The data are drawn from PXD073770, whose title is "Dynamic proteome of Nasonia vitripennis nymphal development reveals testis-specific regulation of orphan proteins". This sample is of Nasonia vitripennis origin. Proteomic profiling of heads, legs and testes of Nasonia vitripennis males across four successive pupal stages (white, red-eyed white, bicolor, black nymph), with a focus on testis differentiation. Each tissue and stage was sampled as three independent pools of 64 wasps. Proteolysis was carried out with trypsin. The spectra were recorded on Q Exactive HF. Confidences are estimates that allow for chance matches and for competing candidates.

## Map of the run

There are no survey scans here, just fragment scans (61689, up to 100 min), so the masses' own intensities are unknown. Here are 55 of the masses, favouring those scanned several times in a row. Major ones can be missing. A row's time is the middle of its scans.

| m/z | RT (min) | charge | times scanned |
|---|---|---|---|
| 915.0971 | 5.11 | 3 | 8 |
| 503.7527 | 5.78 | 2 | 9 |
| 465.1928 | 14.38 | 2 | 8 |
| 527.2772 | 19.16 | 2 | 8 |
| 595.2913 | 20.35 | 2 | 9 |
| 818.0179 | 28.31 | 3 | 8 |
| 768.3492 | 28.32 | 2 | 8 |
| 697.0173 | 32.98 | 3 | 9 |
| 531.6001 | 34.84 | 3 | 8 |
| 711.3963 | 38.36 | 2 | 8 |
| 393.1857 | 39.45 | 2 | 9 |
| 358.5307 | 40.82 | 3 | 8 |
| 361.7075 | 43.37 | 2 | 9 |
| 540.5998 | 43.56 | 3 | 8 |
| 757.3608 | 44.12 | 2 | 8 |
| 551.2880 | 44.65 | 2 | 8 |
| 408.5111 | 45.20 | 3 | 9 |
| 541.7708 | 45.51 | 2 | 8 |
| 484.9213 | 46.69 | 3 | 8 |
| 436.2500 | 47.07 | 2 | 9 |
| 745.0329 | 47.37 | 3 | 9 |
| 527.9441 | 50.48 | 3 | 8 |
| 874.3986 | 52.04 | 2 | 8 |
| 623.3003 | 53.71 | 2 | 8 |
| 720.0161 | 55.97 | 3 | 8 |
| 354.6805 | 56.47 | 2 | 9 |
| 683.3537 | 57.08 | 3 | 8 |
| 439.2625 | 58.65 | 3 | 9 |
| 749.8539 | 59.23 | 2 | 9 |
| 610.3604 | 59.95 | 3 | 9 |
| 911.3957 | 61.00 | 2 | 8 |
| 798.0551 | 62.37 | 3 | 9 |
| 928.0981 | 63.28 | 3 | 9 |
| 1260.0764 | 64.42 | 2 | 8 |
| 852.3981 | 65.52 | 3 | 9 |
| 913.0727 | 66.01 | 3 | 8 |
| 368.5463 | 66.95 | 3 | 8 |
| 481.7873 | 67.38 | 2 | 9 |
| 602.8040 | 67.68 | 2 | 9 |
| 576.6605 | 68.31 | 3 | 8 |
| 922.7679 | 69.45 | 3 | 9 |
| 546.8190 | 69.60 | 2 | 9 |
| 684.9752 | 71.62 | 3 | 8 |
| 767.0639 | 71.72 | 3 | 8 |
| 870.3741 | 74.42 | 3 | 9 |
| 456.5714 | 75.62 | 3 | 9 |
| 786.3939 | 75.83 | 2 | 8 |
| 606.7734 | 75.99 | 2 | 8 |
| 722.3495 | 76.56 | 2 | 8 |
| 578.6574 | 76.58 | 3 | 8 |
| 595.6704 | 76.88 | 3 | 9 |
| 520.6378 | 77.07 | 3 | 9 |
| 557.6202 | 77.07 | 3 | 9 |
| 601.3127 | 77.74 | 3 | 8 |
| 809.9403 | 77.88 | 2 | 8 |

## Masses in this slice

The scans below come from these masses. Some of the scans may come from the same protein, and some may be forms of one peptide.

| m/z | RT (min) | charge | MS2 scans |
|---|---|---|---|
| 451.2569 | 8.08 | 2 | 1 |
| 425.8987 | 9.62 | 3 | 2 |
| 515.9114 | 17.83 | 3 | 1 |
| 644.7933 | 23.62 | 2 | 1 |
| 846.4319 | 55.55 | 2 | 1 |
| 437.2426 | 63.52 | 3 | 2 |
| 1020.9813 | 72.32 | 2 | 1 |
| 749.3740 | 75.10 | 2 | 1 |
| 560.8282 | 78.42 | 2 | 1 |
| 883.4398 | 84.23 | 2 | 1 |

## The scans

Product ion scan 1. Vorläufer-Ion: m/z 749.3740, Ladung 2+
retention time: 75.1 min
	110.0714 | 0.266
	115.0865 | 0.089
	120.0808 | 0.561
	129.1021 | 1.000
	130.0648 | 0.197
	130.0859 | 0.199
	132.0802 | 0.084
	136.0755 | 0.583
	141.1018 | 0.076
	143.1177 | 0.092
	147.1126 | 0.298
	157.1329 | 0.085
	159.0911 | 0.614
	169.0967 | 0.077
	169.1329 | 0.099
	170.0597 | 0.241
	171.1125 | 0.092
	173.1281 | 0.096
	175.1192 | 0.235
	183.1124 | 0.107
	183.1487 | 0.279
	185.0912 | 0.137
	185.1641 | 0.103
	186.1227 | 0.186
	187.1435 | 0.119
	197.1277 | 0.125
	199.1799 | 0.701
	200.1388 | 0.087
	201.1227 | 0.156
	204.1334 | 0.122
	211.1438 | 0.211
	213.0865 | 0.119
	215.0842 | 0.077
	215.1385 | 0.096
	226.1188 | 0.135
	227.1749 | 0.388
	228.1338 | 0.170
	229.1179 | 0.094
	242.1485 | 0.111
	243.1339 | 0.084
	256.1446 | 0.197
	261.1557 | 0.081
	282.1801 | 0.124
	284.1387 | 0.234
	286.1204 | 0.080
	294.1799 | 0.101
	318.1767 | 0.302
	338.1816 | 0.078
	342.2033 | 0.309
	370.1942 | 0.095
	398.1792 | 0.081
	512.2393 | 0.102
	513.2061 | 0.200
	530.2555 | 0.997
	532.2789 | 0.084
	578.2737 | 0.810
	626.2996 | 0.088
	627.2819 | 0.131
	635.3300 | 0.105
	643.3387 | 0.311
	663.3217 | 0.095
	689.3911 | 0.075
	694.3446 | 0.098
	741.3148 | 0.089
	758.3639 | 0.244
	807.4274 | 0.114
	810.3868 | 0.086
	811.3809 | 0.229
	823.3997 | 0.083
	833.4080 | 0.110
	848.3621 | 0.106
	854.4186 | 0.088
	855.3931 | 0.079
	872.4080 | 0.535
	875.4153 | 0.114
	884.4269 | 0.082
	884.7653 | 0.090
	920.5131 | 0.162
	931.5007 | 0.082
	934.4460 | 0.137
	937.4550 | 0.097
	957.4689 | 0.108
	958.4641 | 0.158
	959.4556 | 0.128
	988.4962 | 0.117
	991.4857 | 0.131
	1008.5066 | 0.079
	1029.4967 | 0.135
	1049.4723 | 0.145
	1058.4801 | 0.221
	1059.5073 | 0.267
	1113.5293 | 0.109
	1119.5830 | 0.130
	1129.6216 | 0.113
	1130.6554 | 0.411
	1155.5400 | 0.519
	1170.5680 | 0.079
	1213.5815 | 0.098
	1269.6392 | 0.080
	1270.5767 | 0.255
Top hit: ILDPWNDLPDGGGK isolated at M+1
Assignment confidence: 99%
Protein: GH18 domain-containing protein (A0A7M7T6H6)
Peak assignments:
  147.1126 y1
  204.1334 y2
  261.1557 y3
  318.1767 y4
  530.2555 y6
  643.3387 y7
  758.3639 y8
  872.4080 y9
  1058.4801 y10
  1155.5400 y11
  578.2737 y11^2
  1270.5767 y12
  227.1749 b2
  342.2033 b3
  129.1021 y1-H2O
  130.0859 y1-NH3
  186.1227 y2-H2O
  199.1799 a2
  398.1792 PWN internal
  513.2061 DPWN internal
  159.0911 W immonium

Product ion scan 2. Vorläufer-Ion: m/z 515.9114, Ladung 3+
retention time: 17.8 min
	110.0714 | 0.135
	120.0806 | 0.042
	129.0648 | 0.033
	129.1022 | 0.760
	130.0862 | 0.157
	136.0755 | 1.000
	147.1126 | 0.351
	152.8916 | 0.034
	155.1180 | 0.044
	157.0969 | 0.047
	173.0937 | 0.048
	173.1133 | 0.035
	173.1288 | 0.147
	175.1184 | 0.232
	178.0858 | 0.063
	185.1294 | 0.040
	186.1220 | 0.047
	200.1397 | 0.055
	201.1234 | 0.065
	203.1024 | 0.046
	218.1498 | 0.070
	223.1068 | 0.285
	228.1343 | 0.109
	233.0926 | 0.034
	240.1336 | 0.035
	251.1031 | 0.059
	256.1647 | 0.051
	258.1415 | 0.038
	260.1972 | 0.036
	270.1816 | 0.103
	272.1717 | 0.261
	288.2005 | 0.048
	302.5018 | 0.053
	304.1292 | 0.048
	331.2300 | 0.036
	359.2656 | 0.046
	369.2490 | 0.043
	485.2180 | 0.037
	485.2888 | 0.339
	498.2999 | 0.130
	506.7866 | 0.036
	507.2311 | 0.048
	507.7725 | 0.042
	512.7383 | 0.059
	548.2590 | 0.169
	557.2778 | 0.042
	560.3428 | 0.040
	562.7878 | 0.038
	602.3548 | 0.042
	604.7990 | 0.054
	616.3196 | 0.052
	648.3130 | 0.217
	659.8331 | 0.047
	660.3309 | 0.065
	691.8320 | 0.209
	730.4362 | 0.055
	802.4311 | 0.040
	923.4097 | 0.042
Top hit: YSSLATNETM[Oxidation]REK
Assignment confidence: 99%
Protein: GH18 domain-containing protein (A0A7M7T6H6)
Peak assignments:
  147.1126 y1
  512.7383 y8^2
  548.2590 y9^2
  604.7990 y10^2
  648.3130 y11^2
  691.8320 y12^2
  251.1031 b2
  129.1022 y1-H2O
  130.0862 y1-NH3
  258.1415 y2-H2O
  616.3196 y11-CH4SO^2
  659.8331 y12-CH4SO^2
  233.0926 b2-H2O
  223.1068 a2
  173.0937 AT internal
  173.1288 SL-CO internal
  185.1294 LA internal
  201.1234 SL internal
  136.0755 Y immonium
  660.3309 y12-CH4SO^2+i

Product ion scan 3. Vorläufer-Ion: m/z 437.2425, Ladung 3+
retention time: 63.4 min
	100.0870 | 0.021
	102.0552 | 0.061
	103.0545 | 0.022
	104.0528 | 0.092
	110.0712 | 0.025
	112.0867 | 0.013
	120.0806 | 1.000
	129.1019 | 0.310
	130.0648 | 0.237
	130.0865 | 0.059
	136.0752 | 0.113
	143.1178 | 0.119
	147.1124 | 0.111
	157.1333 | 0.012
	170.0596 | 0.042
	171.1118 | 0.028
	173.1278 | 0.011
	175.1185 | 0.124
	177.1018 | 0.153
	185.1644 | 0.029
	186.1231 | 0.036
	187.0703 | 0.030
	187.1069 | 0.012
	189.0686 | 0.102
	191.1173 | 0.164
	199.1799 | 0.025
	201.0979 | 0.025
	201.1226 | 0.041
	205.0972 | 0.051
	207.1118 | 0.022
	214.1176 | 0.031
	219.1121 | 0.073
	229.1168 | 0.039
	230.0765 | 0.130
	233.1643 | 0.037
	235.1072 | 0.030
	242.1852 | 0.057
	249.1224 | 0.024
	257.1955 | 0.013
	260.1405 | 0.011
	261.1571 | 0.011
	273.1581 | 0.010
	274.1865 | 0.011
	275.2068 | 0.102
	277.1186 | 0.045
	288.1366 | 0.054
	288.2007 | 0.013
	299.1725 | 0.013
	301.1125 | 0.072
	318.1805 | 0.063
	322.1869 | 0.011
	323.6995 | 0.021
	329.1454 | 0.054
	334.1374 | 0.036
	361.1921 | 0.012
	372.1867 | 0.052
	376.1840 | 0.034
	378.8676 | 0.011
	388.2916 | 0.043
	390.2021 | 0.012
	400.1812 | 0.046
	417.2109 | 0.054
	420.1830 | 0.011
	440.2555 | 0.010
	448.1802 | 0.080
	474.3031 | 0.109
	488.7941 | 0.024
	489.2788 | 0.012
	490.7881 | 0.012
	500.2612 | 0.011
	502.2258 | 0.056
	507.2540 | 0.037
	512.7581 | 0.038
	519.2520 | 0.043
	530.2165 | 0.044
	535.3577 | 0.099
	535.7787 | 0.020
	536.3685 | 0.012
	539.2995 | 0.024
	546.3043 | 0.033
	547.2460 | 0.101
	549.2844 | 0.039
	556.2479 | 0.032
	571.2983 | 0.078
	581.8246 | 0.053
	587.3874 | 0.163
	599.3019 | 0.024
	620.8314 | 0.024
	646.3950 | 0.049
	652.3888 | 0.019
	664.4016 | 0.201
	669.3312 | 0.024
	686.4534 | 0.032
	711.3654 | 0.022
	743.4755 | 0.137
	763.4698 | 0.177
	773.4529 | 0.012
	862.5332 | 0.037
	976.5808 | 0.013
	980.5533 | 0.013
Top hit: FADNVVEFLKK
Assignment confidence: 99%
Protein: GH18 domain-containing protein (A0A7M7T6H6)
Peak assignments:
  147.1124 y1
  275.2068 y2
  388.2916 y3
  535.3577 y4
  664.4016 y5
  763.4698 y6
  862.5332 y7
  976.5808 y8
  488.7941 y8^2
  546.3043 y9^2
  581.8246 y10^2
  219.1121 b2
  334.1374 b3
  448.1802 b4
  547.2460 b5
  129.1019 y1-H2O
  130.0865 y1-NH3
  257.1955 y2-H2O
  646.3950 y5-H2O
  323.6995 y5-H2O^2
  530.2165 b5-NH3
  191.1173 a2
  420.1830 a4
  519.2520 a5
  186.1231 NV-CO internal
  187.0703 AD internal
  201.1226 VE-CO internal
  214.1176 NV internal
  229.1168 VE internal
  230.0765 DN internal
  233.1643 FL-CO internal
  242.1852 LK internal
  249.1224 EF-CO internal
  261.1571 FL internal
  277.1186 EF internal
  301.1125 ADN internal
  329.1454 DNV internal
  376.1840 VEF internal
  390.2021 EFL internal
  400.1812 ADNV internal
  102.0552 E immonium
  120.0806 F immonium

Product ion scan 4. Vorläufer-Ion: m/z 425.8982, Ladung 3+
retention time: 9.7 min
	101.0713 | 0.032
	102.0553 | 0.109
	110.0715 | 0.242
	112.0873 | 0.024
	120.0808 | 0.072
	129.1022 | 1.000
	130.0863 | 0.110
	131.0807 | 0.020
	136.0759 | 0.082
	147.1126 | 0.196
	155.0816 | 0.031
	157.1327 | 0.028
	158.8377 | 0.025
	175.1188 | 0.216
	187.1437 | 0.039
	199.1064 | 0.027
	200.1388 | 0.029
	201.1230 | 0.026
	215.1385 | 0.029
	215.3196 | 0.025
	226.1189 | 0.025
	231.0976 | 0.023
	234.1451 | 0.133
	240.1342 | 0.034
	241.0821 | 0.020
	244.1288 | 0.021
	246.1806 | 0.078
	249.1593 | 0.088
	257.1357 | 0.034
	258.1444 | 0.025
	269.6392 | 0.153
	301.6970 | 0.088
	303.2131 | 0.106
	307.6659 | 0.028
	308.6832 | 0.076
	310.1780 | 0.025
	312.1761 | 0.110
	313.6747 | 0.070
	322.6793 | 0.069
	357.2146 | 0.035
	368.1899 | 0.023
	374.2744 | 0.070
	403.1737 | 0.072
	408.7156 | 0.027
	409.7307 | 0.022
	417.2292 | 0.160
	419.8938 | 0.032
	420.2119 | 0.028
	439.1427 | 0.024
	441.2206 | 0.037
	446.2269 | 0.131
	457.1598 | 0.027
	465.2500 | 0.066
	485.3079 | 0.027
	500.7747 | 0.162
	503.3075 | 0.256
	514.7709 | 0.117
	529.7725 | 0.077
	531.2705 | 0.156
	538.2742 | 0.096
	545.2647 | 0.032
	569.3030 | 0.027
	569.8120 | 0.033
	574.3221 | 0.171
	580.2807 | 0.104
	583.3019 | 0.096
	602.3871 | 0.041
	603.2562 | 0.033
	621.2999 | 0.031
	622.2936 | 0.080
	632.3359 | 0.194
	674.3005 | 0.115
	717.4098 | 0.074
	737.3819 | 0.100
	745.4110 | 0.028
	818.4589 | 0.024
Top hit: AKEETDVEKVK
Assignment confidence: 99%
Protein: Tetratricopeptide repeat protein 37 (A0A7M6UF77)
Peak assignments:
  147.1126 y1
  246.1806 y2
  374.2744 y3
  602.3871 y5
  301.6970 y5^2
  717.4098 y6
  818.4589 y7
  409.7307 y7^2
  200.1388 b2
  674.3005 b6
  129.1022 y1-H2O
  130.0863 y1-NH3
  485.3079 y4-H2O
  465.2500 y8-H2O^2
  529.7725 y9-H2O^2
  419.8938 prec-H2O^3
  102.0553 E immonium

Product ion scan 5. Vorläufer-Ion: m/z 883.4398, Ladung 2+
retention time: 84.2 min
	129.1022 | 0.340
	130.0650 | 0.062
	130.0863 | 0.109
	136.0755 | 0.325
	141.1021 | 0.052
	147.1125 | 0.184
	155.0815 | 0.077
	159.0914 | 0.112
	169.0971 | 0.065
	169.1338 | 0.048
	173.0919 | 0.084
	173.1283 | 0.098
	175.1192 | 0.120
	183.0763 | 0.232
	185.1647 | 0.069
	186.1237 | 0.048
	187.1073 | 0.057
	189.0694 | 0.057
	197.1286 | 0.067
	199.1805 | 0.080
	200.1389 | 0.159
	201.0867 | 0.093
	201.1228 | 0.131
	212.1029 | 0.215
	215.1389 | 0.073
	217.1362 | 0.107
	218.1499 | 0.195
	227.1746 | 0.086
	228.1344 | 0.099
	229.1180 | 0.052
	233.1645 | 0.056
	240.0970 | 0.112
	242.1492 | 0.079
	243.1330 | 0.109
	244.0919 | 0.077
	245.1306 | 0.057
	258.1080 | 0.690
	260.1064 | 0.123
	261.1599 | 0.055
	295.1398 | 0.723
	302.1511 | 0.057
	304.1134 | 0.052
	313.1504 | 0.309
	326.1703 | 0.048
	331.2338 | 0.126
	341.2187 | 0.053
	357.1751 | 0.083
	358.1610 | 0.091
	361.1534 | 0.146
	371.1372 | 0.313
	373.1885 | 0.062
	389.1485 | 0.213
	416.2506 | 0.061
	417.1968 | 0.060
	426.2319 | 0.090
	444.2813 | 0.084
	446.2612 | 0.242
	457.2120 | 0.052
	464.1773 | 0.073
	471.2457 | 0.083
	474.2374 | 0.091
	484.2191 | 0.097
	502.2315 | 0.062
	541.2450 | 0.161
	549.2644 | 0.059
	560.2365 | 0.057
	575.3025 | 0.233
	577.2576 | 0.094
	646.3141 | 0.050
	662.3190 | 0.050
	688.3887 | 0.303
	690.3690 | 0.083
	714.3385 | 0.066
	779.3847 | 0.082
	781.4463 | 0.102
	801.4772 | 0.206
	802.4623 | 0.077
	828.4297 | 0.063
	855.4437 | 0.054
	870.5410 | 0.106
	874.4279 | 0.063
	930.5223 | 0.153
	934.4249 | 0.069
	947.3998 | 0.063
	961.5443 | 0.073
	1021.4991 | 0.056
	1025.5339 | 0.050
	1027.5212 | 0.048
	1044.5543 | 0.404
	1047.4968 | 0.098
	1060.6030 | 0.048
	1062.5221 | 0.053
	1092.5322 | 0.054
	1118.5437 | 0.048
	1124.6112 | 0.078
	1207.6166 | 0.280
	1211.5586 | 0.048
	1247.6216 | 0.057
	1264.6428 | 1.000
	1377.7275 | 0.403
Top hit: EAGMLGYNEILEDIAK
Assignment confidence: 99%
Protein: GH18 domain-containing protein (A0A7M7T6H6)
Peak assignments:
  147.1125 y1
  218.1499 y2
  331.2338 y3
  446.2612 y4
  575.3025 y5
  688.3887 y6
  801.4772 y7
  930.5223 y8
  1044.5543 y9
  1207.6166 y10
  1264.6428 y11
  1377.7275 y12
  201.0867 b2
  258.1080 b3
  389.1485 b4
  502.2315 b5
  129.1022 y1-H2O
  130.0863 y1-NH3
  200.1389 y2-H2O
  201.1228 y2-NH3
  1027.5212 y9-NH3
  1247.6216 y11-NH3
  183.0763 b2-H2O
  240.0970 b3-H2O
  371.1372 b4-H2O
  484.2191 b5-H2O
  541.2450 b6-H2O
  947.3998 b9-H2O
  173.0919 a2
  361.1534 a4
  474.2374 a5
  874.4279 prec-H2O^2
  189.0694 GM internal
  199.1805 IL-CO internal
  215.1389 EI-CO internal
  217.1362 ML-CO internal
  227.1746 IL internal
  229.1180 DI internal
  243.1330 EI internal
  244.0919 NE internal
  245.1306 ML internal
  260.1064 AGM internal
  302.1511 GML internal
  357.1751 NEI internal
  358.1610 LED internal
  373.1885 AGML internal
  464.1773 GYNE internal
  471.2457 ILED internal
  136.0755 Y immonium

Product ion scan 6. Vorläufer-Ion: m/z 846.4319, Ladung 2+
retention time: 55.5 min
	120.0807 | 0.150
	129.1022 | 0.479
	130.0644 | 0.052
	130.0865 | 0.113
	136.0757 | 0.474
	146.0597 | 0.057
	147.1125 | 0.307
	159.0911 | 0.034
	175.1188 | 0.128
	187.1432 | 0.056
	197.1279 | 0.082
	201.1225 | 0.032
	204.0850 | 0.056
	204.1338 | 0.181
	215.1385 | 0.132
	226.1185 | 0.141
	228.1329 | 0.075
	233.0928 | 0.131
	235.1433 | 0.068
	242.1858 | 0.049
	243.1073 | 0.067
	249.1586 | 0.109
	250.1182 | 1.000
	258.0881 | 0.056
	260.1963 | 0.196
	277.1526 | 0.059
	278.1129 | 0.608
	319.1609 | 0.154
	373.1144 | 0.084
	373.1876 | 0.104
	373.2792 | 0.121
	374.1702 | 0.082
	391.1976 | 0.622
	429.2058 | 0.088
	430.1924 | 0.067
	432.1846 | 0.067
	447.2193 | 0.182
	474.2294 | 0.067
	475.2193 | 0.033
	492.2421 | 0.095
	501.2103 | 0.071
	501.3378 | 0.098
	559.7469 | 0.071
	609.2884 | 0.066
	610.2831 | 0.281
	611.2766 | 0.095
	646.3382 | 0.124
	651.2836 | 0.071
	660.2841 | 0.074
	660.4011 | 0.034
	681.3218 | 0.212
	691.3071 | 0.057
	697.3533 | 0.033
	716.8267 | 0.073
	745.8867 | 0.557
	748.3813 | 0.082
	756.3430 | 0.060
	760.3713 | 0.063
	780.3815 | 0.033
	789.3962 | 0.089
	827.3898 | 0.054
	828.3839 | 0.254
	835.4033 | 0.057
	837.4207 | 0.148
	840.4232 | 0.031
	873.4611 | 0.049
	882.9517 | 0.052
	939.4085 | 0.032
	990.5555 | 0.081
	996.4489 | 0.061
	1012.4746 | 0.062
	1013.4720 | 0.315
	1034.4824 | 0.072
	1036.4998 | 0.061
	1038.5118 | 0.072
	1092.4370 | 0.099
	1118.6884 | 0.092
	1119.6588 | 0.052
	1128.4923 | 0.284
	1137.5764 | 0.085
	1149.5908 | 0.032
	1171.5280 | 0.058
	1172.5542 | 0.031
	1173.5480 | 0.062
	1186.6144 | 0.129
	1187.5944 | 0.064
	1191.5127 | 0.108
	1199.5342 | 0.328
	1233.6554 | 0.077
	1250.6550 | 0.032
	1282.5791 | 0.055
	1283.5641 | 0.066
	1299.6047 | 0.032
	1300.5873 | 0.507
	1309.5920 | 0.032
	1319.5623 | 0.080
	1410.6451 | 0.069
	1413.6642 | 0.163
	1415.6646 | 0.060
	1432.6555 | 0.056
Top hit: GGSPC[Carbamidomethyl]DKENFVQLLK
Assignment confidence: 90%
Protein: GH18 domain-containing protein (A0A7M7T6H6)
Peak assignments:
  147.1125 y1
  260.1963 y2
  373.2792 y3
  501.3378 y4
  990.5555 y8
  697.3533 y11^2
  745.8867 y12^2
  789.3962 y13^2
  1092.4370 b10
  1191.5127 b11
  1319.5623 b12
  660.2841 b12^2
  1432.6555 b13
  716.8267 b13^2
  129.1022 y1-H2O
  130.0865 y1-NH3
  242.1858 y2-H2O
  651.2836 b12-H2O^2
  837.4207 prec-H2O^2
  120.0807 F immonium

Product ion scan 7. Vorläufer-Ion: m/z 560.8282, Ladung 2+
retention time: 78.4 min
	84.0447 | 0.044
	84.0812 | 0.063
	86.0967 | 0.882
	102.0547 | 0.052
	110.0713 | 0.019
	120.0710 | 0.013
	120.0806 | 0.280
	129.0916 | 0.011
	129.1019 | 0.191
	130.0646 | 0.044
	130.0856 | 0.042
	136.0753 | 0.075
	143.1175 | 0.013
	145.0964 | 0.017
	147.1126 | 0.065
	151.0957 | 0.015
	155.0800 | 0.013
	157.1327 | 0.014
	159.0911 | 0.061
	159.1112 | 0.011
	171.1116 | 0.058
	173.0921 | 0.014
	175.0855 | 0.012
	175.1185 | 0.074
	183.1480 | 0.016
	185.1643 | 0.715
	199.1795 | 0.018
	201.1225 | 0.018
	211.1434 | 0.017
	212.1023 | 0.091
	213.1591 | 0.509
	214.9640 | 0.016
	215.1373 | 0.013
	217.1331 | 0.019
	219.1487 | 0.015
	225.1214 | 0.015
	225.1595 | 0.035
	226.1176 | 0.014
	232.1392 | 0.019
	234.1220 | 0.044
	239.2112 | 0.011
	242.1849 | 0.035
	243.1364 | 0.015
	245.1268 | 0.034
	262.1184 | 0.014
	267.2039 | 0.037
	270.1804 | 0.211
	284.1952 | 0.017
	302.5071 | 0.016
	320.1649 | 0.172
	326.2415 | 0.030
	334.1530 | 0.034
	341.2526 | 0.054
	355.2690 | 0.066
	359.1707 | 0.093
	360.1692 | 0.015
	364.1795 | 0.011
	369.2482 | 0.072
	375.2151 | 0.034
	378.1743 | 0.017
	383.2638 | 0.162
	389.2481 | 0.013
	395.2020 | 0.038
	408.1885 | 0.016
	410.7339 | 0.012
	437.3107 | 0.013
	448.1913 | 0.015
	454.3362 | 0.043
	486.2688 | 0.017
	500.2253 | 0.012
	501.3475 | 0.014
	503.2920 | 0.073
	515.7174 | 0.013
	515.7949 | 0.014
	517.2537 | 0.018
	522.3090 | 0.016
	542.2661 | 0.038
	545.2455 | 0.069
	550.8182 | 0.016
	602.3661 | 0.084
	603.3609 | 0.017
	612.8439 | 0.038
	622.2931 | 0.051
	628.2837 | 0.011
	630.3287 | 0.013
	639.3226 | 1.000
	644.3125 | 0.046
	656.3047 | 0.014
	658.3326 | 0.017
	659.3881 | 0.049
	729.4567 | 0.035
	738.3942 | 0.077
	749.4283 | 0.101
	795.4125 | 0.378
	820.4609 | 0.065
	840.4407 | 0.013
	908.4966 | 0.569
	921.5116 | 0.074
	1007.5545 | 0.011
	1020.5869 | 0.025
Top hit: LVLGVPFYGR
Assignment confidence: 99%
Protein: GH18 domain-containing protein (A0A7M7T6H6)
Peak assignments:
  175.1185 y1
  232.1392 y2
  395.2020 y3
  542.2661 y4
  639.3226 y5
  320.1649 y5^2
  738.3942 y6
  795.4125 y7
  908.4966 y8
  1007.5545 y9
  213.1591 b2
  326.2415 b3
  383.2638 b4
  378.1743 y3-NH3
  622.2931 y5-NH3
  185.1643 a2
  355.2690 a4
  143.1175 LG-CO internal
  171.1116 LG internal
  217.1331 PF-CO internal
  245.1268 PF internal
  270.1804 VLG internal
  369.2482 VLGV internal
  408.1885 PFY internal
  86.0967 L/I immonium
  120.0806 F immonium
  136.0753 Y immonium

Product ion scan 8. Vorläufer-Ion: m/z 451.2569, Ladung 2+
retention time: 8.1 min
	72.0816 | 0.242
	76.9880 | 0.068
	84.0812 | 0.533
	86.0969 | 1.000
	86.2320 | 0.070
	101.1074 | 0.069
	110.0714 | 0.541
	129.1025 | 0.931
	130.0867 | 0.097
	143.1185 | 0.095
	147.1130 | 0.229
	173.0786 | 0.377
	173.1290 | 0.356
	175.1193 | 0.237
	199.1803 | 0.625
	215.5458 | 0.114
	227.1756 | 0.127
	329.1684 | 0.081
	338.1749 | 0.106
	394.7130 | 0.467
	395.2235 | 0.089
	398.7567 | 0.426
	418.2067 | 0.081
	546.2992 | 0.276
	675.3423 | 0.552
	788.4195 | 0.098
Top hit: ILEKNER
Assignment confidence: 90%
Protein: Tetratricopeptide repeat protein 37 (A0A7M6UF77)
Peak assignments:
  175.1193 y1
  418.2067 y3
  546.2992 y4
  675.3423 y5
  338.1749 y5^2
  788.4195 y6
  394.7130 y6^2
  227.1756 b2
  329.1684 y5-H2O^2
  199.1803 a2
  84.0812 K-NH3 immonium
  86.0969 L/I immonium
  101.1074 K immonium

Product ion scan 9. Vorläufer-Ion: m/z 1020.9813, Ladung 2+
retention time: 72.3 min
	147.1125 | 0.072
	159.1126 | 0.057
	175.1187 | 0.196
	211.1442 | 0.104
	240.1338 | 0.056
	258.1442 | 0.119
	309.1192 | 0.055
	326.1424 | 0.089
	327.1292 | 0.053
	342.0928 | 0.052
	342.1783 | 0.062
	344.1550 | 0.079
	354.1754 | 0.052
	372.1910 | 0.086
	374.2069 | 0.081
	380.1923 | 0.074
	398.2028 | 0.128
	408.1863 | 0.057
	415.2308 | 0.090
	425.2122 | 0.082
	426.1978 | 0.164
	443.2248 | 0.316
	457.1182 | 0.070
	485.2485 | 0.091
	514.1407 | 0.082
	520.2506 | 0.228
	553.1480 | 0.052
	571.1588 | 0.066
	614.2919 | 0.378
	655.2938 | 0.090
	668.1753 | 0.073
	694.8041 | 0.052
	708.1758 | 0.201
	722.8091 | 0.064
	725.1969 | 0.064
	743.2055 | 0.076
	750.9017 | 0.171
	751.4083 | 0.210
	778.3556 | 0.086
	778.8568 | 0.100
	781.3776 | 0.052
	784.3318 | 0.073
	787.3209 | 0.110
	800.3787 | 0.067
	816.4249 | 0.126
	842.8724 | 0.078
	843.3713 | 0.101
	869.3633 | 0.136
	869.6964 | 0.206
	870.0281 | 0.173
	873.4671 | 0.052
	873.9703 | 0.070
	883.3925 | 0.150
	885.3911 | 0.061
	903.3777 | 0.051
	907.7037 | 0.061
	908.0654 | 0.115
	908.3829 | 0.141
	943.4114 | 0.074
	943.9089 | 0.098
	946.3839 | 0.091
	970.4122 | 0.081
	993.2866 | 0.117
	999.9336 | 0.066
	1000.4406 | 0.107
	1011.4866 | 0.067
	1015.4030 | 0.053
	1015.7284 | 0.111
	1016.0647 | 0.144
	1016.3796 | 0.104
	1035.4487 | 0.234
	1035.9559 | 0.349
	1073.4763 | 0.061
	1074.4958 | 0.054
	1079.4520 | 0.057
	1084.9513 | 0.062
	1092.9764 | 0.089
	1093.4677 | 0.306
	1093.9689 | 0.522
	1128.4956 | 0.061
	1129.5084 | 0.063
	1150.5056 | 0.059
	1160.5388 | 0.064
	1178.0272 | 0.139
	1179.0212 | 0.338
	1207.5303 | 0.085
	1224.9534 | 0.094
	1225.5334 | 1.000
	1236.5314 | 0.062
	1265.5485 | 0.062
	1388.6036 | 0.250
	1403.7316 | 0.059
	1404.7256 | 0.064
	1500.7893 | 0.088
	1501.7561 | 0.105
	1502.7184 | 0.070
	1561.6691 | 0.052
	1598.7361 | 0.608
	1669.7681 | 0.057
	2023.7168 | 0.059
Top hit: TGVNAPLYPGTWETDYEK
Assignment confidence: 99%
Protein: GH18 domain-containing protein (A0A7M7T6H6)
Peak assignments:
  147.1125 y1
  655.2938 y5
  784.3318 y6
  970.4122 y7
  1128.4956 y9
  1225.5334 y10
  1388.6036 y11
  694.8041 y11^2
  1598.7361 y13
  1669.7681 y14
  258.1442 b3
  372.1910 b4
  443.2248 b5
  816.4249 b8
  1207.5303 y10-H2O
  240.1338 b3-H2O
  354.1754 b4-H2O
  425.2122 b5-H2O
  426.1978 b5-NH3
  415.2308 a5
  342.1783 GVNA internal
  374.2069 PLY internal
  1129.5084 y9+i

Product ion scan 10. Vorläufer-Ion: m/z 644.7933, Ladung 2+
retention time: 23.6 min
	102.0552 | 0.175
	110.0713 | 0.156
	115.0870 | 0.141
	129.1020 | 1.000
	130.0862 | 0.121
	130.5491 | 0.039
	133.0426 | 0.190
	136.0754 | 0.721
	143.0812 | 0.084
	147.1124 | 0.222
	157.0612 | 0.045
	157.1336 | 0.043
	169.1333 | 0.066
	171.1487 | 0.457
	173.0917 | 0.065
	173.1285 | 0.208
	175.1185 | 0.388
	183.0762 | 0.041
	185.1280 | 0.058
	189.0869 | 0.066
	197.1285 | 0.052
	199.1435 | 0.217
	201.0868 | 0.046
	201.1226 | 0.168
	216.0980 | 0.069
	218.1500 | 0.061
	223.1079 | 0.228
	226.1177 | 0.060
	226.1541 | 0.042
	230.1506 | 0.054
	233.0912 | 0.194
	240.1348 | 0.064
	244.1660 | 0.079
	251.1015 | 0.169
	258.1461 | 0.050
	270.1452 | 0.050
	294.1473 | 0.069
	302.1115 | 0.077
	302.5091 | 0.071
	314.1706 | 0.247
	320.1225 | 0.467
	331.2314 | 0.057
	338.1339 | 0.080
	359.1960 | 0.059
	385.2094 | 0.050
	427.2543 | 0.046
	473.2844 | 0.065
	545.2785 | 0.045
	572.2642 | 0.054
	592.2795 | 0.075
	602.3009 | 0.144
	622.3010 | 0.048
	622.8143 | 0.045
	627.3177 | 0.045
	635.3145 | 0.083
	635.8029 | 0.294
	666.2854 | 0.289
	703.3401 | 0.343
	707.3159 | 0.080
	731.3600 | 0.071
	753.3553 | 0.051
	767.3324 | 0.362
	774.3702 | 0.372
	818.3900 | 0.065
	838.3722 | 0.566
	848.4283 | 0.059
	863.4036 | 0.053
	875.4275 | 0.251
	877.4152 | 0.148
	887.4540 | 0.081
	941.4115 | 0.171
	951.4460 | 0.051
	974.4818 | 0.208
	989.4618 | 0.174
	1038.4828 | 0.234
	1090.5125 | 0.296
Top hit: YSSLATNETM[Oxidation]R
Assignment confidence: 99%
Protein: GH18 domain-containing protein (A0A7M7T6H6)
Peak assignments:
  175.1185 y1
  666.2854 y5
  767.3324 y6
  838.3722 y7
  951.4460 y8
  1038.4828 y9
  251.1015 b2
  338.1339 b3
  774.3702 y7-CH4SO
  887.4540 y8-CH4SO
  974.4818 y9-CH4SO
  233.0912 b2-H2O
  320.1225 b3-H2O
  223.1079 a2
  102.0552 E immonium
  136.0754 Y immonium

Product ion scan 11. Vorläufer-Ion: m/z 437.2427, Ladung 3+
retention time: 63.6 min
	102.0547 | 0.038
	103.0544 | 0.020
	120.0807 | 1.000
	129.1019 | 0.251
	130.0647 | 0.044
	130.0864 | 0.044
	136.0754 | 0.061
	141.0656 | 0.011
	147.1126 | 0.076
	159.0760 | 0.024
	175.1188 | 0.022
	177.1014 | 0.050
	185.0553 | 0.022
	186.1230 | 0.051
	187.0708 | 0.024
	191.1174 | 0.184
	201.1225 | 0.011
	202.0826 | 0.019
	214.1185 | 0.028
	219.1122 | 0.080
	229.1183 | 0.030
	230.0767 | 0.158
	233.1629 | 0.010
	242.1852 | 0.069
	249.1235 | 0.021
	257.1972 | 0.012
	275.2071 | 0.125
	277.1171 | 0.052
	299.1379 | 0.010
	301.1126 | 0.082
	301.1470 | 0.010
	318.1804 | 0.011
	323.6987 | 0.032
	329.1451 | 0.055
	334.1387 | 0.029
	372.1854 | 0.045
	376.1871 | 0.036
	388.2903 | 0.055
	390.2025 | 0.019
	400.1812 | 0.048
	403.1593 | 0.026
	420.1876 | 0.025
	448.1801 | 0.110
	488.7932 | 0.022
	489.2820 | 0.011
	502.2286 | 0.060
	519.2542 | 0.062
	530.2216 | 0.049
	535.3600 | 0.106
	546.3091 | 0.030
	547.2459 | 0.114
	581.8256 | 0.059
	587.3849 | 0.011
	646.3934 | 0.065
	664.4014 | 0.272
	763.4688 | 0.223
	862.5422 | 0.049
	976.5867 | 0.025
The same precursor as scan 3 and at about the same time. Recurring here: that scan's y4, y5, y6, y7, y8, y8^2, y9^2 and y10^2.
Top hit: FADNVVEFLKK
Assignment confidence: 99%
Protein: GH18 domain-containing protein (A0A7M7T6H6)
Peak assignments:
  147.1126 y1
  275.2071 y2
  388.2903 y3
  535.3600 y4
  664.4014 y5
  763.4688 y6
  862.5422 y7
  976.5867 y8
  488.7932 y8^2
  546.3091 y9^2
  581.8256 y10^2
  219.1122 b2
  334.1387 b3
  448.1801 b4
  547.2459 b5
  129.1019 y1-H2O
  130.0864 y1-NH3
  257.1972 y2-H2O
  646.3934 y5-H2O
  323.6987 y5-H2O^2
  530.2216 b5-NH3
  191.1174 a2
  420.1876 a4
  519.2542 a5
  159.0760 AD-CO internal
  186.1230 NV-CO internal
  187.0708 AD internal
  201.1225 VE-CO internal
  202.0826 DN-CO internal
  214.1185 NV internal
  229.1183 VE internal
  230.0767 DN internal
  242.1852 LK internal
  249.1235 EF-CO internal
  277.1171 EF internal
  301.1126 ADN internal
  329.1451 DNV internal
  376.1871 VEF internal
  390.2025 EFL internal
  400.1812 ADNV internal
  102.0547 E immonium
  120.0807 F immonium

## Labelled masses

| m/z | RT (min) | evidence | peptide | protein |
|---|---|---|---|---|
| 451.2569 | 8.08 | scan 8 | ILEKNER | Tetratricopeptide repeat protein 37 (A0A7M6UF77) |
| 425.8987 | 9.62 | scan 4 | AKEETDVEKVK | Tetratricopeptide repeat protein 37 (A0A7M6UF77) |
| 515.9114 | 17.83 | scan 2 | YSSLATNETM[Oxidation]REK | GH18 domain-containing protein (A0A7M7T6H6) |
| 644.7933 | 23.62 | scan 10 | YSSLATNETM[Oxidation]R | GH18 domain-containing protein (A0A7M7T6H6) |
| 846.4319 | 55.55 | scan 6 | GGSPC[Carbamidomethyl]DKENFVQLLK | GH18 domain-containing protein (A0A7M7T6H6) |
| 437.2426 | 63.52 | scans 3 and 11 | FADNVVEFLKK | GH18 domain-containing protein (A0A7M7T6H6) |
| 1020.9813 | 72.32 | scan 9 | TGVNAPLYPGTWETDYEK | GH18 domain-containing protein (A0A7M7T6H6) |
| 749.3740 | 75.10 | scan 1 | ILDPWNDLPDGGGK isolated at M+1 | GH18 domain-containing protein (A0A7M7T6H6) |
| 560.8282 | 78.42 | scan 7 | LVLGVPFYGR | GH18 domain-containing protein (A0A7M7T6H6) |
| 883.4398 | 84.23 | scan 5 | EAGMLGYNEILEDIAK | GH18 domain-containing protein (A0A7M7T6H6) |

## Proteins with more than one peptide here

- Scans 1, 2, 3, 5, 6, 7, 9, 10 and 11: 8 peptides of GH18 domain-containing protein (A0A7M7T6H6). These scans cover residues 78-91, 123-146, 163-177, 234-251, 272-281 and 310-325 of its 410 residues.
- Scans 4 and 8: 2 peptides of Tetratricopeptide repeat protein 37 (A0A7M6UF77). These scans cover residues 146-156 and 640-646 of its 1302 residues.